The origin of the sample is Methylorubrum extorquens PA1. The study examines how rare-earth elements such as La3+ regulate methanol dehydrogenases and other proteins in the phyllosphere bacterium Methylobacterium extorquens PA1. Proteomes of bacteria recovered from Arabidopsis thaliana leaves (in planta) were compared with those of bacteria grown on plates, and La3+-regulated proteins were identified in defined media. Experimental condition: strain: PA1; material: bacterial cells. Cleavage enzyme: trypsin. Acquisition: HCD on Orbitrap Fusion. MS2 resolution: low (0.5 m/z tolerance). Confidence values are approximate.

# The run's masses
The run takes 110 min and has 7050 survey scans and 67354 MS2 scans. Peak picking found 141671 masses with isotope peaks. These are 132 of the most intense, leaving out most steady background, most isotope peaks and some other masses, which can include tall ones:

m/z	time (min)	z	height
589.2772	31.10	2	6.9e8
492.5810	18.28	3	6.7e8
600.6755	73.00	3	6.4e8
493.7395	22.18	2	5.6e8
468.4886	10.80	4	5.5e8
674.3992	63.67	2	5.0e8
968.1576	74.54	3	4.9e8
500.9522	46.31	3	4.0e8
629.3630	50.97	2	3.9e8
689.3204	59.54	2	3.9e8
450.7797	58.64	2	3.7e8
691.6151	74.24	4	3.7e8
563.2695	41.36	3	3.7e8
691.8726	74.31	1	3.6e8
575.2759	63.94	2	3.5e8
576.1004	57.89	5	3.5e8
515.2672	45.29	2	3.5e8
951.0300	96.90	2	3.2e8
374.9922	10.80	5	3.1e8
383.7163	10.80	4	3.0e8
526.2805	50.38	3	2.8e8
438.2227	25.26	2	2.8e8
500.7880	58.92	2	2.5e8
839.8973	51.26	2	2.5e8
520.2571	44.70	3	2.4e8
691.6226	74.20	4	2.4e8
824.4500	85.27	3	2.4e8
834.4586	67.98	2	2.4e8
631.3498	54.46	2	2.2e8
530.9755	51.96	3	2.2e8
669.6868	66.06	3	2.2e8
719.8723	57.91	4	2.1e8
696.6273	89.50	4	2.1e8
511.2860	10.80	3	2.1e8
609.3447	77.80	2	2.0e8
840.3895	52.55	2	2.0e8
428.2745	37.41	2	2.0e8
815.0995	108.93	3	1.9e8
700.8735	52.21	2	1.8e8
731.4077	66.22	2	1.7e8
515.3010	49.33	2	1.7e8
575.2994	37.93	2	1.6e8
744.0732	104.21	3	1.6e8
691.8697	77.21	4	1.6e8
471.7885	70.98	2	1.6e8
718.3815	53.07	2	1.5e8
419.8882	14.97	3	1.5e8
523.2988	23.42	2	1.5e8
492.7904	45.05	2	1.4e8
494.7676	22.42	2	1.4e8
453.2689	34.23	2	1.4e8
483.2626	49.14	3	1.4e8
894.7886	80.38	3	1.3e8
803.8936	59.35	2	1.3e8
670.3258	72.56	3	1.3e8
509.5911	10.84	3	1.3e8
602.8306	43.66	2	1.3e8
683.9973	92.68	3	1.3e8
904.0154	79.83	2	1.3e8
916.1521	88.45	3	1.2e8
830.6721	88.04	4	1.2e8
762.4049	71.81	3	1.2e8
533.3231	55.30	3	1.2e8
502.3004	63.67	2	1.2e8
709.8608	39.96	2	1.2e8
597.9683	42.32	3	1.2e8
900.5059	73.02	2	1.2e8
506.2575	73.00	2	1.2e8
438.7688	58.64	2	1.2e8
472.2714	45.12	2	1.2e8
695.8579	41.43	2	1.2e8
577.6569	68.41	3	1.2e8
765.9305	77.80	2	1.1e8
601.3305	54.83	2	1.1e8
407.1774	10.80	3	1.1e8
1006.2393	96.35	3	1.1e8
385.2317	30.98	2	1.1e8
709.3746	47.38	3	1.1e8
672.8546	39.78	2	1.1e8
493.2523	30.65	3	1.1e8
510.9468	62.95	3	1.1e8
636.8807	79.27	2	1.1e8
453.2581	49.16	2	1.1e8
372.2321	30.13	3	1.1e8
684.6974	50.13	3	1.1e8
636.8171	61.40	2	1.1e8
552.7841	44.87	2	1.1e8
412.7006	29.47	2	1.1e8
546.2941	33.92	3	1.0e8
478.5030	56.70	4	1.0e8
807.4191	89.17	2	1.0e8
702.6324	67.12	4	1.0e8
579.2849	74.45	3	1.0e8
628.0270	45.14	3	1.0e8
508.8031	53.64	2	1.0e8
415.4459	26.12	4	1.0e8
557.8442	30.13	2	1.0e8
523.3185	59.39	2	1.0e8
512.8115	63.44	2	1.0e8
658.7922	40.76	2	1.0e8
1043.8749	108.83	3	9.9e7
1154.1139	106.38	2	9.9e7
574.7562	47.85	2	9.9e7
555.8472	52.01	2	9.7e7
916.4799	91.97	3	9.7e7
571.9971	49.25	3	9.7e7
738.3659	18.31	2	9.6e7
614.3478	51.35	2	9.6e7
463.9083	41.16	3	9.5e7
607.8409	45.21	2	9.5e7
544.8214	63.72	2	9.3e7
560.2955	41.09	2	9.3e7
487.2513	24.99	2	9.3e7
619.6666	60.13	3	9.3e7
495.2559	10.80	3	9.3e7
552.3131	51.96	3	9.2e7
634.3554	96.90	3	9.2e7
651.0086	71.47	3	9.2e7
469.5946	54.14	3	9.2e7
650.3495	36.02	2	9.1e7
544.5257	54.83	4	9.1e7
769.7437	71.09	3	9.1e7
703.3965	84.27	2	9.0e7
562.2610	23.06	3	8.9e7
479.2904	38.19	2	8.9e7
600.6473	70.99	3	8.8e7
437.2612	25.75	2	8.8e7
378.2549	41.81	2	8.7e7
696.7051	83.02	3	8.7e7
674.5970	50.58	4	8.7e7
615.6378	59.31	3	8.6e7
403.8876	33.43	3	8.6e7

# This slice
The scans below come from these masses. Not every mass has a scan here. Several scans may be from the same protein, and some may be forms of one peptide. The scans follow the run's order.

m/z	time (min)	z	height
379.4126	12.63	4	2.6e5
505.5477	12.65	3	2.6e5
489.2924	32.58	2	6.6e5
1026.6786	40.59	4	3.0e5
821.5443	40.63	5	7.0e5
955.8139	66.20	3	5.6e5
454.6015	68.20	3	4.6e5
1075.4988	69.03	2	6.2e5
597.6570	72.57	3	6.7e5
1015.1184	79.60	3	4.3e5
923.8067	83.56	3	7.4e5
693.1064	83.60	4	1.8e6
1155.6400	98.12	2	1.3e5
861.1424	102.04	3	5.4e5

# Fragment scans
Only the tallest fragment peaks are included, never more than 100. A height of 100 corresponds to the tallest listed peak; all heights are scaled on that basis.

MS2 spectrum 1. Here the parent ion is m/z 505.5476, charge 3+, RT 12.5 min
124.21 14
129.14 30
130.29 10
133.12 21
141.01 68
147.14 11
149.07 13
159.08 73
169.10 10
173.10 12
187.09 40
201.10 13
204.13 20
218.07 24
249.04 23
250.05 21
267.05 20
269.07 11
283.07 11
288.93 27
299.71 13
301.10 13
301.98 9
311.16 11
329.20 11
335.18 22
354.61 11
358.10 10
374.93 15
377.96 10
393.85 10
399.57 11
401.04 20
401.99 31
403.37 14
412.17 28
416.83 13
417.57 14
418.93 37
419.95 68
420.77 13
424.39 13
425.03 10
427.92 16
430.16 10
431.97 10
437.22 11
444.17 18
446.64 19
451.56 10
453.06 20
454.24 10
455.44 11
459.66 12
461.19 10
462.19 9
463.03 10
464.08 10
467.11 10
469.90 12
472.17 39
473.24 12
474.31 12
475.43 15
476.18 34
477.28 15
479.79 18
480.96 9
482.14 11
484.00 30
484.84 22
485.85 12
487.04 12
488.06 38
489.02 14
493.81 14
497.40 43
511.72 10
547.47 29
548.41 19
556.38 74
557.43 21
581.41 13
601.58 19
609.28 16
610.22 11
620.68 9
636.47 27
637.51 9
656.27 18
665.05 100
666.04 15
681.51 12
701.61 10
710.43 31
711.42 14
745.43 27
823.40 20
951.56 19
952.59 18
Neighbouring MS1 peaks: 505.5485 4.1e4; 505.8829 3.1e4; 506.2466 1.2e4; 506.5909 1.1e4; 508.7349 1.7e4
Annotated peaks:
y1 +K: 147.14
y2 +G: 204.13
y3 +M: 335.18
y4 +H: 472.17
y5 +H: 609.28
y6 +T: 710.43
y7 +L: 823.40
y7++: 412.17
y9 +GA: 951.56
y9++: 476.18
y10++ +C[+57.0215]: 556.38
y11++ +C[+57.0215]: 636.47
y12++ +G: 665.05
b2 +GE: 187.09
b2-H2O: 169.10
a2: 159.08
b8++ or y7-H2O++: 403.37
y4 M+1: 473.24
y6 M+1: 711.42
Peptide call: GEGC[+57.0215]C[+57.0215]GALTHHMGK (prob. 99%)
Protein: Glycolate oxidase iron-sulfur subunit (KEC54_17440, A0AAX3WA44, Methylorubrum extorquens)

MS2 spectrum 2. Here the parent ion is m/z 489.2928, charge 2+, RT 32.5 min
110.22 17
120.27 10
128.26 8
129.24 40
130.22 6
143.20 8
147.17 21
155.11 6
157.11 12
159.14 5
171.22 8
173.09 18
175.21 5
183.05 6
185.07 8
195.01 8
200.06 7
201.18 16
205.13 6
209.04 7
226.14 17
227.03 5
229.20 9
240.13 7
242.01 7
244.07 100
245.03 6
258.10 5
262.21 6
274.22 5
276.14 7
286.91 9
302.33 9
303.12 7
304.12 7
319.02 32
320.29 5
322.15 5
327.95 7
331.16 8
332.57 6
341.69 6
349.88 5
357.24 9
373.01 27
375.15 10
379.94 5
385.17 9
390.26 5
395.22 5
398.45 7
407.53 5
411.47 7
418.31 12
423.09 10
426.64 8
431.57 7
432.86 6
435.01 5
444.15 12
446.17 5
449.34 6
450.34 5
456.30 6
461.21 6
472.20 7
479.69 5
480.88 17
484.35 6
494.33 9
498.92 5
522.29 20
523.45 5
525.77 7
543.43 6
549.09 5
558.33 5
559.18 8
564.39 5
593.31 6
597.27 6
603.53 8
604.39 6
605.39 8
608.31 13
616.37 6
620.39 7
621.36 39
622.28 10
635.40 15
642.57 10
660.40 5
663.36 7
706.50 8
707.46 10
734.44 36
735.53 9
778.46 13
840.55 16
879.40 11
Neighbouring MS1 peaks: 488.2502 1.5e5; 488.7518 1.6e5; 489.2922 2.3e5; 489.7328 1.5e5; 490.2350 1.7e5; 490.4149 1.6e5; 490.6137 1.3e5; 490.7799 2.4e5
Annotated peaks:
y1 +K: 147.17
y2 +P: 244.07
y3 +L: 357.24
y4 +V: 456.30
y8: 840.55
b4: 423.09
b5 +V: 522.29
b6 +V: 621.36
b7 +L: 734.44
y1-H2O: 129.24
y2-H2O: 226.14
b3-H2O: 276.14
a5: 494.33
b5 M+1: 523.45
b6 M+1: 622.28
b7 M+1: 735.53
Peptide call: HGVEVVLPK (prob. 99%)
Protein: Glycolate oxidase iron-sulfur subunit (KEC54_17440, A0AAX3WA44, Methylorubrum extorquens)

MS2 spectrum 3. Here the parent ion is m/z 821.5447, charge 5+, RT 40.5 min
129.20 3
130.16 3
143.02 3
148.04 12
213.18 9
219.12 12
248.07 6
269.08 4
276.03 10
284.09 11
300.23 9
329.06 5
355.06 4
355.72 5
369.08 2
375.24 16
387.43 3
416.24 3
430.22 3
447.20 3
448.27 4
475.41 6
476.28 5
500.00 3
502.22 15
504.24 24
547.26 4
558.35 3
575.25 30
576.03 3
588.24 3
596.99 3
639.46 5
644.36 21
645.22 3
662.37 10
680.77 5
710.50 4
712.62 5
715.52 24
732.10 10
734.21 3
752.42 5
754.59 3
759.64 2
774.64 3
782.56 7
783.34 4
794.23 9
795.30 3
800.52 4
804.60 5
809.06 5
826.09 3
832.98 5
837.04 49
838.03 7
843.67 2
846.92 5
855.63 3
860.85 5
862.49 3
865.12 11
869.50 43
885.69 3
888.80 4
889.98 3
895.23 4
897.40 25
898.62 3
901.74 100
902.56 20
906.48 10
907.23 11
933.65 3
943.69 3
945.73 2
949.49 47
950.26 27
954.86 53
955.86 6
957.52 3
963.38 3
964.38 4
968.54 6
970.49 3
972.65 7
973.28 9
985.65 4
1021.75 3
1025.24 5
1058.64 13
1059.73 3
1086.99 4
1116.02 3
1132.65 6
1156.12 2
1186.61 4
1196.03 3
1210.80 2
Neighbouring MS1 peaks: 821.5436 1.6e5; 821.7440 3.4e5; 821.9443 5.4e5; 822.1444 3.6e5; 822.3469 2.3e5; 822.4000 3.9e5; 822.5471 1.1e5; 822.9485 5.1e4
Annotated peaks:
y1 +E: 148.04
y2 +A: 219.12
y5 +PDA: 502.22
b3 +RGD: 329.06
b17++: 897.40
b20+++ +RED: 732.10
b23+++ +EAD: 837.04
b25+++ +AH: 906.48
b26+++ +E: 949.49
a1: 129.20
Peptide call: RGDFYAAGTPRPASDETREDEADAHEPDDGDEEPDAAE (prob. 98%)
Protein: Uncharacterized protein (TK0001_0789, A0A2N9AJ76, Methylorubrum extorquens)

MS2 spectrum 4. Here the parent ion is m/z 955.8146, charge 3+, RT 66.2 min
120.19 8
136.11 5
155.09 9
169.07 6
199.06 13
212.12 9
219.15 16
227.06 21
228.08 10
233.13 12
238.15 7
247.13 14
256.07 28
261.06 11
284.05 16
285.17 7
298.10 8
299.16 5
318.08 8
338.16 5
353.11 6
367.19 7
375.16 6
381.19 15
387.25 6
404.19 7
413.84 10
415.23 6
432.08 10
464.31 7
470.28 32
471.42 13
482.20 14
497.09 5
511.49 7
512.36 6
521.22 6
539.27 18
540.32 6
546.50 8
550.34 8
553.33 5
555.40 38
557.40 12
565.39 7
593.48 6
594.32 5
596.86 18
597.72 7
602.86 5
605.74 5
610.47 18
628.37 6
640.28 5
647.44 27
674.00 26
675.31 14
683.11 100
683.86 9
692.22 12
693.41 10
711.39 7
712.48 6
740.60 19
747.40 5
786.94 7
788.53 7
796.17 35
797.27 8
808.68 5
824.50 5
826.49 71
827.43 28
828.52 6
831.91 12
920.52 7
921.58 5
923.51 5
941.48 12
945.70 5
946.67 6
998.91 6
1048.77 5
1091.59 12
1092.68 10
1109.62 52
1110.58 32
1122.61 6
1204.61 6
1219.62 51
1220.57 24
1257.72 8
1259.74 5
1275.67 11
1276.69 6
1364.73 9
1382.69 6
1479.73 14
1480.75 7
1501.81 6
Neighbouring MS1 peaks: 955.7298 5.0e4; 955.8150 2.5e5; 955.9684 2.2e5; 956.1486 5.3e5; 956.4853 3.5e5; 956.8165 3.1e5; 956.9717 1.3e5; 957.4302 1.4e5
Annotated peaks:
y4: 470.28
y5 +S: 557.40
y6 +A: 628.37
y8 +PT: 826.49
y8++: 413.84
y9 +D: 941.48
y11 +PA: 1109.62
y11++: 555.40
y14 +PGT: 1364.73
y14++: 683.11
y15++ +E: 747.40
y16++ +P: 796.17
y25++: 1219.62
b12: 1091.59
b13 +L: 1204.61
b14 +A: 1275.67
b16 +PE: 1501.81
y5-H2O: 539.27
b2-H2O: 155.09
b3-H2O: 212.12
b14-H2O: 1257.72
b12++ or y11-H2O++: 546.50
y4 M+1: 471.42
y8 M+1: 827.43
b12 M+1: 1092.68
y11 M+1: 1110.58
b14 M+1: 1276.69
Peptide call: ATGTPSPVPDPALAPEPGTPADPTASPPTR (prob. 99%)
Protein: General stress protein 17M-like domain-containing protein (KEC54_04070, A0AAX3WH18, Methylorubrum extorquens)

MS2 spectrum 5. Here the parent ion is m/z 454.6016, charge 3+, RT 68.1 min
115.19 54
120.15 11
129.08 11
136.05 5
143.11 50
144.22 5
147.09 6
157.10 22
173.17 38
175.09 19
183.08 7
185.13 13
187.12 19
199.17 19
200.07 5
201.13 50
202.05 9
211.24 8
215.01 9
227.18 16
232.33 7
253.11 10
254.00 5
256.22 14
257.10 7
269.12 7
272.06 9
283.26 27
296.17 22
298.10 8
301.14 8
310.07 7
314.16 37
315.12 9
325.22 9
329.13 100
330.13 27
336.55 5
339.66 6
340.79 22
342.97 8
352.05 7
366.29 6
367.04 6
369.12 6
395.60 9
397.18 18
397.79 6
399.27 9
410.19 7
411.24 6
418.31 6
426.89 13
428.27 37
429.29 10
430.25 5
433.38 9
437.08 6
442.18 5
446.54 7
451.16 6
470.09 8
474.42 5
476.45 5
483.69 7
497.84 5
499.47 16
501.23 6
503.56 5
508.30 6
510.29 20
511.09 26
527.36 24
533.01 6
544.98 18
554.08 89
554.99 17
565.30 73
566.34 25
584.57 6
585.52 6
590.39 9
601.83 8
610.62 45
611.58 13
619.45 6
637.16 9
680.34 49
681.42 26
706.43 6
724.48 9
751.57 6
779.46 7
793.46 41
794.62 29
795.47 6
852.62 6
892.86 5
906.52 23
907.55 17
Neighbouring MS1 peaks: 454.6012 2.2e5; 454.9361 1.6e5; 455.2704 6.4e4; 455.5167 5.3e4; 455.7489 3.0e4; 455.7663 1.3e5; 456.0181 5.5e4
Annotated peaks:
y1 +R: 175.09
y3 +PG: 329.13
y4 +V: 428.27
y5 +H: 565.30
y5++: 283.26
y6 +D: 680.34
y7 +L: 793.46
y7++: 397.18
y8 +L: 906.52
y9++ +L: 510.29
y10++ +S: 554.08
y11++ +L: 610.62
b2 +AA: 143.11
b3 +L: 256.22
b8++: 399.27
y1-H2O: 157.10
b4-H2O: 325.22
b8-H2O: 779.46
a2: 115.19
y6++ or y9+++: 340.79
y4 M+1: 429.29
y5 M+1: 566.34
y6 M+1: 681.42
Peptide call: AALSLLLDHVPGR (prob. 99%)
Protein: protein-tyrosine-phosphatase (KEC54_25760, A0AAX3WDK0, Methylorubrum extorquens)

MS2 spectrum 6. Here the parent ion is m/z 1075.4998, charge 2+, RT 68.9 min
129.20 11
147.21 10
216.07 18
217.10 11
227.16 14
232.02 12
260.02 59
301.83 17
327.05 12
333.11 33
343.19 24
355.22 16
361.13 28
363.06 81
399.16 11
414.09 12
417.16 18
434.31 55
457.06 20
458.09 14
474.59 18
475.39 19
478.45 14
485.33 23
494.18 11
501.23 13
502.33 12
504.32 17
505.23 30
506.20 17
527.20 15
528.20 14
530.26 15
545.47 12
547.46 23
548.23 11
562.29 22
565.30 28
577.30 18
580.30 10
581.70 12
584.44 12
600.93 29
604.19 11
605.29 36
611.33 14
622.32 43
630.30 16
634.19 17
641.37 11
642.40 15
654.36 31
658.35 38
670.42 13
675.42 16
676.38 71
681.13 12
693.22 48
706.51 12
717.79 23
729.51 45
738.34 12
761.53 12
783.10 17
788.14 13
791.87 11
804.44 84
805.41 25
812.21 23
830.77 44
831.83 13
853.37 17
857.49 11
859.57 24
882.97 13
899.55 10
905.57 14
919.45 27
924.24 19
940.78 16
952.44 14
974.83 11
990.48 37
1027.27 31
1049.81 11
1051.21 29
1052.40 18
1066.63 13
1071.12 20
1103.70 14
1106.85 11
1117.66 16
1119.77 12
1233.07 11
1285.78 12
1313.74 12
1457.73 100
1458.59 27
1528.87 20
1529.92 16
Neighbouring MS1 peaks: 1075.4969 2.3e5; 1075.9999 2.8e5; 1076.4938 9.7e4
Annotated peaks:
y1 +K: 147.21
y3 +SE: 363.06
y4 +A: 434.31
y5 +A: 505.23
y8 +PAM: 804.44
y10 +AD: 990.48
y11 +L: 1103.70
y14 +PEQ: 1457.73
y14++: 729.51
y15 +A: 1528.87
b2 +MQ: 260.02
b3 +T: 361.13
b5 +NF: 622.32
b6 +A: 693.22
y1-H2O: 129.20
b3-H2O: 343.19
b5-H2O: 604.19
b5-NH3: 605.29
b6-NH3: 676.38
a3: 333.11
y9 or b8: 919.45
prec-H2O++: 1066.63
y8 M+1: 805.41
y14 M+1: 1458.59
y15 M+1: 1529.92
Peptide call: MQTNFAPEQLADPAMAASEK (prob. 99%)
Protein: Glycolate oxidase iron-sulfur subunit (KEC54_17440, A0AAX3WA44, Methylorubrum extorquens)

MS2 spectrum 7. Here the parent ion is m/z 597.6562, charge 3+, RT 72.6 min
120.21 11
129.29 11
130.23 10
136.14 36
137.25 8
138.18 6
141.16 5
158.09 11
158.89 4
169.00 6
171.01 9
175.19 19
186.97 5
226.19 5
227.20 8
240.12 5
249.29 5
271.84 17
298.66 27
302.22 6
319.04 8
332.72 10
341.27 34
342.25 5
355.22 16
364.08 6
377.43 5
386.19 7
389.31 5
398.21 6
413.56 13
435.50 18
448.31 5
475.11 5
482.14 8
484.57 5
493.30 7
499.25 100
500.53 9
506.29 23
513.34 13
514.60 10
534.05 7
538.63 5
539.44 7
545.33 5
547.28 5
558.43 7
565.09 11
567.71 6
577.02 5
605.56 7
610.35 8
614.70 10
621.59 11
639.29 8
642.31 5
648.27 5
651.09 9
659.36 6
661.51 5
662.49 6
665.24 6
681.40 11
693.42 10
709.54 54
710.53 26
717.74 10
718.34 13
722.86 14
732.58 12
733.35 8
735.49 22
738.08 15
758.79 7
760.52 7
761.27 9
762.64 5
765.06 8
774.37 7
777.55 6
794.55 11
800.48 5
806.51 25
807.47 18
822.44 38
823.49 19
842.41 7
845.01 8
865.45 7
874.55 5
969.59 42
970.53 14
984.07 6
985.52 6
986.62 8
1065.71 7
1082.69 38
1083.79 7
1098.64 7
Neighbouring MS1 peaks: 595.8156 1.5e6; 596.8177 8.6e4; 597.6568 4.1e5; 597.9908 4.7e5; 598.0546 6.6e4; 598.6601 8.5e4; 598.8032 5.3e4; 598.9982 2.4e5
Annotated peaks:
y1 +R: 175.19
y3 +FL: 435.50
y4 +A: 506.29
y6 +ND: 735.49
y7 +A: 806.51
y8 +Y: 969.59
y9 +I: 1082.69
b4: 499.25
b5++ +P: 298.66
b6 +I: 709.54
b6++: 355.22
b7 +I: 822.44
a1: 129.29
imm. F: 120.21
imm. Y: 136.14
b6 M+1: 710.53
b7 M+1: 823.49
y8 M+1: 970.53
y9 M+1: 1083.79
Peptide call: RLDNPIIYANDAFLR (prob. 99%)
Protein: PAS domain-containing protein (KEC54_18075, A0AAX3WCX0, Methylorubrum extorquens)

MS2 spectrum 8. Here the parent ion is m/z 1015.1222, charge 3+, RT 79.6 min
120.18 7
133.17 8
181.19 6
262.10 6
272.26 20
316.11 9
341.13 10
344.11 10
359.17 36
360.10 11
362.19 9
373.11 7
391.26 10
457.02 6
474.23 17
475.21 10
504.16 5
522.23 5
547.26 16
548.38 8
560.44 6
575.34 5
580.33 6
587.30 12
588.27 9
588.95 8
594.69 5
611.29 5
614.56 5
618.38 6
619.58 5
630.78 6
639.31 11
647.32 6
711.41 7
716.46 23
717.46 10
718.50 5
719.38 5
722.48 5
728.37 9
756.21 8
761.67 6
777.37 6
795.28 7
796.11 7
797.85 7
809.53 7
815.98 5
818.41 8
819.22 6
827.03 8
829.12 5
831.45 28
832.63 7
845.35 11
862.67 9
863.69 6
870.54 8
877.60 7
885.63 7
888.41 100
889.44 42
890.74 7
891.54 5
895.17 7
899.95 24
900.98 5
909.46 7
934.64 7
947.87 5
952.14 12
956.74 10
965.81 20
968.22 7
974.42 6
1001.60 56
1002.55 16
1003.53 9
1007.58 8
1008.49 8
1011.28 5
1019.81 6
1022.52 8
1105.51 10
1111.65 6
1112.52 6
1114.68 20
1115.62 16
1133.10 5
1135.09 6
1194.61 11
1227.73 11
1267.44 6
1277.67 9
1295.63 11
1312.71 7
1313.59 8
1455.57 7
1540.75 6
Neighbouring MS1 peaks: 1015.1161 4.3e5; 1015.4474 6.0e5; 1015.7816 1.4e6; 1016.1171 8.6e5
Annotated peaks:
y2 +PR: 272.26
y3 +S: 359.17
y4 +D: 474.23
y5 +L: 587.30
y6 +E: 716.46
y7 +D: 831.45
y8 +G: 888.41
y9 +L: 1001.60
y10 +L: 1114.68
y11 +L: 1227.73
b2 +TC[+57.0215]: 262.10
b8: 1022.52
b10 +TA: 1194.61
b11 +T: 1295.63
b12 +C[+57.0215]: 1455.57
b12++: 728.37
b16++: 965.81
y8-H2O: 870.54
y17-H2O++: 952.14
b7-NH3: 845.35
b9-H2O: 1105.51
b14-H2O++: 818.41
b15-H2O++: 899.95
b16-H2O++: 956.74
imm. F: 120.18
y3 M+1: 360.10
y6 M+1: 717.46
y7 M+1: 832.63
y8 M+1: 889.44
y9 M+1: 1002.55
y10 M+1: 1115.62
Peptide call: TC[+57.0215]VHC[+57.0215]GFC[+57.0215]TATC[+57.0215]PTYLLLGDELDSPR (prob. 99%)
Protein: Glycolate oxidase iron-sulfur subunit (KEC54_17440, A0AAX3WA44, Methylorubrum extorquens)

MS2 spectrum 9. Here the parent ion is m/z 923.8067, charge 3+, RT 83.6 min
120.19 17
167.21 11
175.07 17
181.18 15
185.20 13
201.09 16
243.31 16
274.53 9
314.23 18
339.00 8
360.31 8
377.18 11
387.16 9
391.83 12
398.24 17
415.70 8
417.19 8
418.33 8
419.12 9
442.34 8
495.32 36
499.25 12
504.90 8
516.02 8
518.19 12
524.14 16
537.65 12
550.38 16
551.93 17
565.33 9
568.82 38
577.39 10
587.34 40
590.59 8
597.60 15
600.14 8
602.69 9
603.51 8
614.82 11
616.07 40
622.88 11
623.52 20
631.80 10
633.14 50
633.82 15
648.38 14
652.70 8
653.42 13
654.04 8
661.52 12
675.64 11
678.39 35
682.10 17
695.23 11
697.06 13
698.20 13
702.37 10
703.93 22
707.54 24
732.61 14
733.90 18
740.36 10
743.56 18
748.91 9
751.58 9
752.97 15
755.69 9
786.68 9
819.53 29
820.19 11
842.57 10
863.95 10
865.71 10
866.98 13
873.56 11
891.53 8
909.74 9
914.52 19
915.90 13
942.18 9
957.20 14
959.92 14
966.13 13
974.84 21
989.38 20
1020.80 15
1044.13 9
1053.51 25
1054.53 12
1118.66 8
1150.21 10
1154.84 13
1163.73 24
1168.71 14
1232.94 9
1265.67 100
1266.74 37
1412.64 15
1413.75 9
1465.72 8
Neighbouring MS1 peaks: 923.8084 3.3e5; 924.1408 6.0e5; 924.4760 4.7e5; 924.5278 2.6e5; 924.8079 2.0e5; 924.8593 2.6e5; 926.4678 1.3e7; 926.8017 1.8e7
Annotated peaks:
y1 +R: 175.07
y5: 661.52
y7 +SA: 819.53
y9 +YA: 1053.51
y10 +D: 1168.71
y11 +P: 1265.67
y11++: 633.14
y12 +F: 1412.64
y20+++: 751.58
b3 +FRD: 419.12
b4 +V: 518.19
b8: 989.38
b8++: 495.32
b9++ +I: 551.93
b13++: 752.97
y9 M+1: 1054.53
y11 M+1: 1266.74
y12 M+1: 1413.75
Peptide call: FRDVKDLDIVGVFPDYASAQTAWR (prob. 99%)
Protein: DUF4170 domain-containing protein (BK022_12385, A0A1S1P095, Methylorubrum extorquens)

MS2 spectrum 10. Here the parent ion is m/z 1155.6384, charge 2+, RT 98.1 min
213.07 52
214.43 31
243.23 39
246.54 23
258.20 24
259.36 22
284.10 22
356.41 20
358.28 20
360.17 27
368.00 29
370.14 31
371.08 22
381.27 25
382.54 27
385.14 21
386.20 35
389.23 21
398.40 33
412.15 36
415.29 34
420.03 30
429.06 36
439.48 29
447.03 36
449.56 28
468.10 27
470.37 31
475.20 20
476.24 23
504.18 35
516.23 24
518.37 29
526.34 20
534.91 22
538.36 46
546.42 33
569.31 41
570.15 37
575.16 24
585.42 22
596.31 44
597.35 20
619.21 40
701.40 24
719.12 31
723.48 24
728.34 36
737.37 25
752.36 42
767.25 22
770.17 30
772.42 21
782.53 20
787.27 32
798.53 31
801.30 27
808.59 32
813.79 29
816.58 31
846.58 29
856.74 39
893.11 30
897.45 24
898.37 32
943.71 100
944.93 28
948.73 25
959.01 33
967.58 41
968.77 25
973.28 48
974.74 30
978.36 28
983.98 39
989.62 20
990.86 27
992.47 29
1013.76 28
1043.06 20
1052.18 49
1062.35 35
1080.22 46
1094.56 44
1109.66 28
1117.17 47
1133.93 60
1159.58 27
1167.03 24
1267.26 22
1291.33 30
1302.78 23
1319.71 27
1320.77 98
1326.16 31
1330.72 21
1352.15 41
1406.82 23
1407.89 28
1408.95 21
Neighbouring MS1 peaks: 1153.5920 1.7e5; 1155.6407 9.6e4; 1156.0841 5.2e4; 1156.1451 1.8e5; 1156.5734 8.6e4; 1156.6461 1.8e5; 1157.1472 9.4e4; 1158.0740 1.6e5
Annotated peaks:
y4: 476.24
y6 +IY: 752.36
y9 +GAS: 967.58
y11 +AA: 1109.66
y13 +PI: 1319.71
y14 +S: 1406.82
b2 +VL: 213.07
b5 +SVF: 546.42
b4-H2O: 381.27
a5: 518.37
y9 M+1: 968.77
Peptide call: VLSVFSTVASPIAAGASIYTVTR (prob. 90%)
Protein: Polysaccharide export protein (KEC54_14345, A0AAX3W8Q2, Methylorubrum extorquens)

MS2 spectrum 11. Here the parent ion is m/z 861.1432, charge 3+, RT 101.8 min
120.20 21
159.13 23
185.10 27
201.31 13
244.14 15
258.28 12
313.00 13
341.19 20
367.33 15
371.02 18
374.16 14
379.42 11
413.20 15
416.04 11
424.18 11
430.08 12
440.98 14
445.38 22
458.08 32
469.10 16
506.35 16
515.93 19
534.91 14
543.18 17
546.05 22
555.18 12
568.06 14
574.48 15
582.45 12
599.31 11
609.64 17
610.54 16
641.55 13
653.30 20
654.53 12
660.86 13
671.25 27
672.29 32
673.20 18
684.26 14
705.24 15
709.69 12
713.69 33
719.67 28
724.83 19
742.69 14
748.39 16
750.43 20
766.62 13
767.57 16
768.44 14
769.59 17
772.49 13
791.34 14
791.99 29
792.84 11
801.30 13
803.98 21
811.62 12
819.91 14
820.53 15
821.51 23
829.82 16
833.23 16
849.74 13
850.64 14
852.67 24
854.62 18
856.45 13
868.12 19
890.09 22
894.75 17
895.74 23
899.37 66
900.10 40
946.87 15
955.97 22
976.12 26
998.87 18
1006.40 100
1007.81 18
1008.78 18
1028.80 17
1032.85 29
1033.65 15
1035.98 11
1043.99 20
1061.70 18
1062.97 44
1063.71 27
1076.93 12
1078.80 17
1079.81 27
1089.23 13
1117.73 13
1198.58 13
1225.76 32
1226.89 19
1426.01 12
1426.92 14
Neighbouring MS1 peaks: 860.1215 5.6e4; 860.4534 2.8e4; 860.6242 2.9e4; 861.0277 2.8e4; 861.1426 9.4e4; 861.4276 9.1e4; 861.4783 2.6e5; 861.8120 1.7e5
Annotated peaks:
y4: 374.16
y5 +A: 445.38
y6 +H: 582.45
y7 +A: 653.30
y8 +L: 766.62
y11 +AIQ: 1078.80
y12 +F: 1225.76
y14++ +SI: 713.69
y17++ +GGV: 819.91
y19++ +GT: 899.37
y21++ +TL: 1006.40
y22++ +L: 1062.97
b3 +AGE: 258.28
b5 +TV: 458.08
b7 +LT: 672.29
y8-H2O: 748.39
b4-H2O: 341.19
imm. F: 120.20
b7 M+1: 673.20
y12 M+1: 1226.89
Peptide call: AGETVLTLGTGGVSIFAIQLAHAAGAR (prob. 99%)
Protein: Putative alcohol dehydrogenase (TK0001_2593, A0A2N9APC4, Methylorubrum extorquens)

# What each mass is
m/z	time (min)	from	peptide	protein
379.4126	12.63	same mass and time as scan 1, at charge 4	GEGC[+57.0215]C[+57.0215]GALTHHMGK	Glycolate oxidase iron-sulfur subunit (A0AAX3WA44)
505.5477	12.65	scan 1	GEGC[+57.0215]C[+57.0215]GALTHHMGK	Glycolate oxidase iron-sulfur subunit (A0AAX3WA44)
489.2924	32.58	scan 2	HGVEVVLPK	Glycolate oxidase iron-sulfur subunit (A0AAX3WA44)
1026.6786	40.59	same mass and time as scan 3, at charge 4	RGDFYAAGTPRPASDETREDEADAHEPDDGDEEPDAAE	Uncharacterized protein (A0A2N9AJ76)
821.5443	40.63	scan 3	RGDFYAAGTPRPASDETREDEADAHEPDDGDEEPDAAE	Uncharacterized protein (A0A2N9AJ76)
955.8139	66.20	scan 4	ATGTPSPVPDPALAPEPGTPADPTASPPTR	General stress protein 17M-like domain-containing protein (A0AAX3WH18)
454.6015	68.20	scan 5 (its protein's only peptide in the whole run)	AALSLLLDHVPGR	protein-tyrosine-phosphatase (A0AAX3WDK0) (rests on one peptide)
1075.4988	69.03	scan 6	MQTNFAPEQLADPAMAASEK	Glycolate oxidase iron-sulfur subunit (A0AAX3WA44)
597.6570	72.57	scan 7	RLDNPIIYANDAFLR	PAS domain-containing protein (A0AAX3WCX0)
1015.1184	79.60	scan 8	TC[+57.0215]VHC[+57.0215]GFC[+57.0215]TATC[+57.0215]PTYLLLGDELDSPR	Glycolate oxidase iron-sulfur subunit (A0AAX3WA44)
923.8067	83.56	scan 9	FRDVKDLDIVGVFPDYASAQTAWR	DUF4170 domain-containing protein (A0A1S1P095)
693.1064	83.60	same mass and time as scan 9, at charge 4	FRDVKDLDIVGVFPDYASAQTAWR	DUF4170 domain-containing protein (A0A1S1P095)
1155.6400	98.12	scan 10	VLSVFSTVASPIAAGASIYTVTR	Polysaccharide export protein (A0AAX3W8Q2)
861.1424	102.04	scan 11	AGETVLTLGTGGVSIFAIQLAHAAGAR	Putative alcohol dehydrogenase (A0A2N9APC4)

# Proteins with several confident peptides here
- Scans 1, 2, 6 and 8: 4 peptides of Glycolate oxidase iron-sulfur subunit (KEC54_17440, A0AAX3WA44, Methylorubrum extorquens). These scans cover residues 1-20, 24-49 and 234-256 of its 465 residues.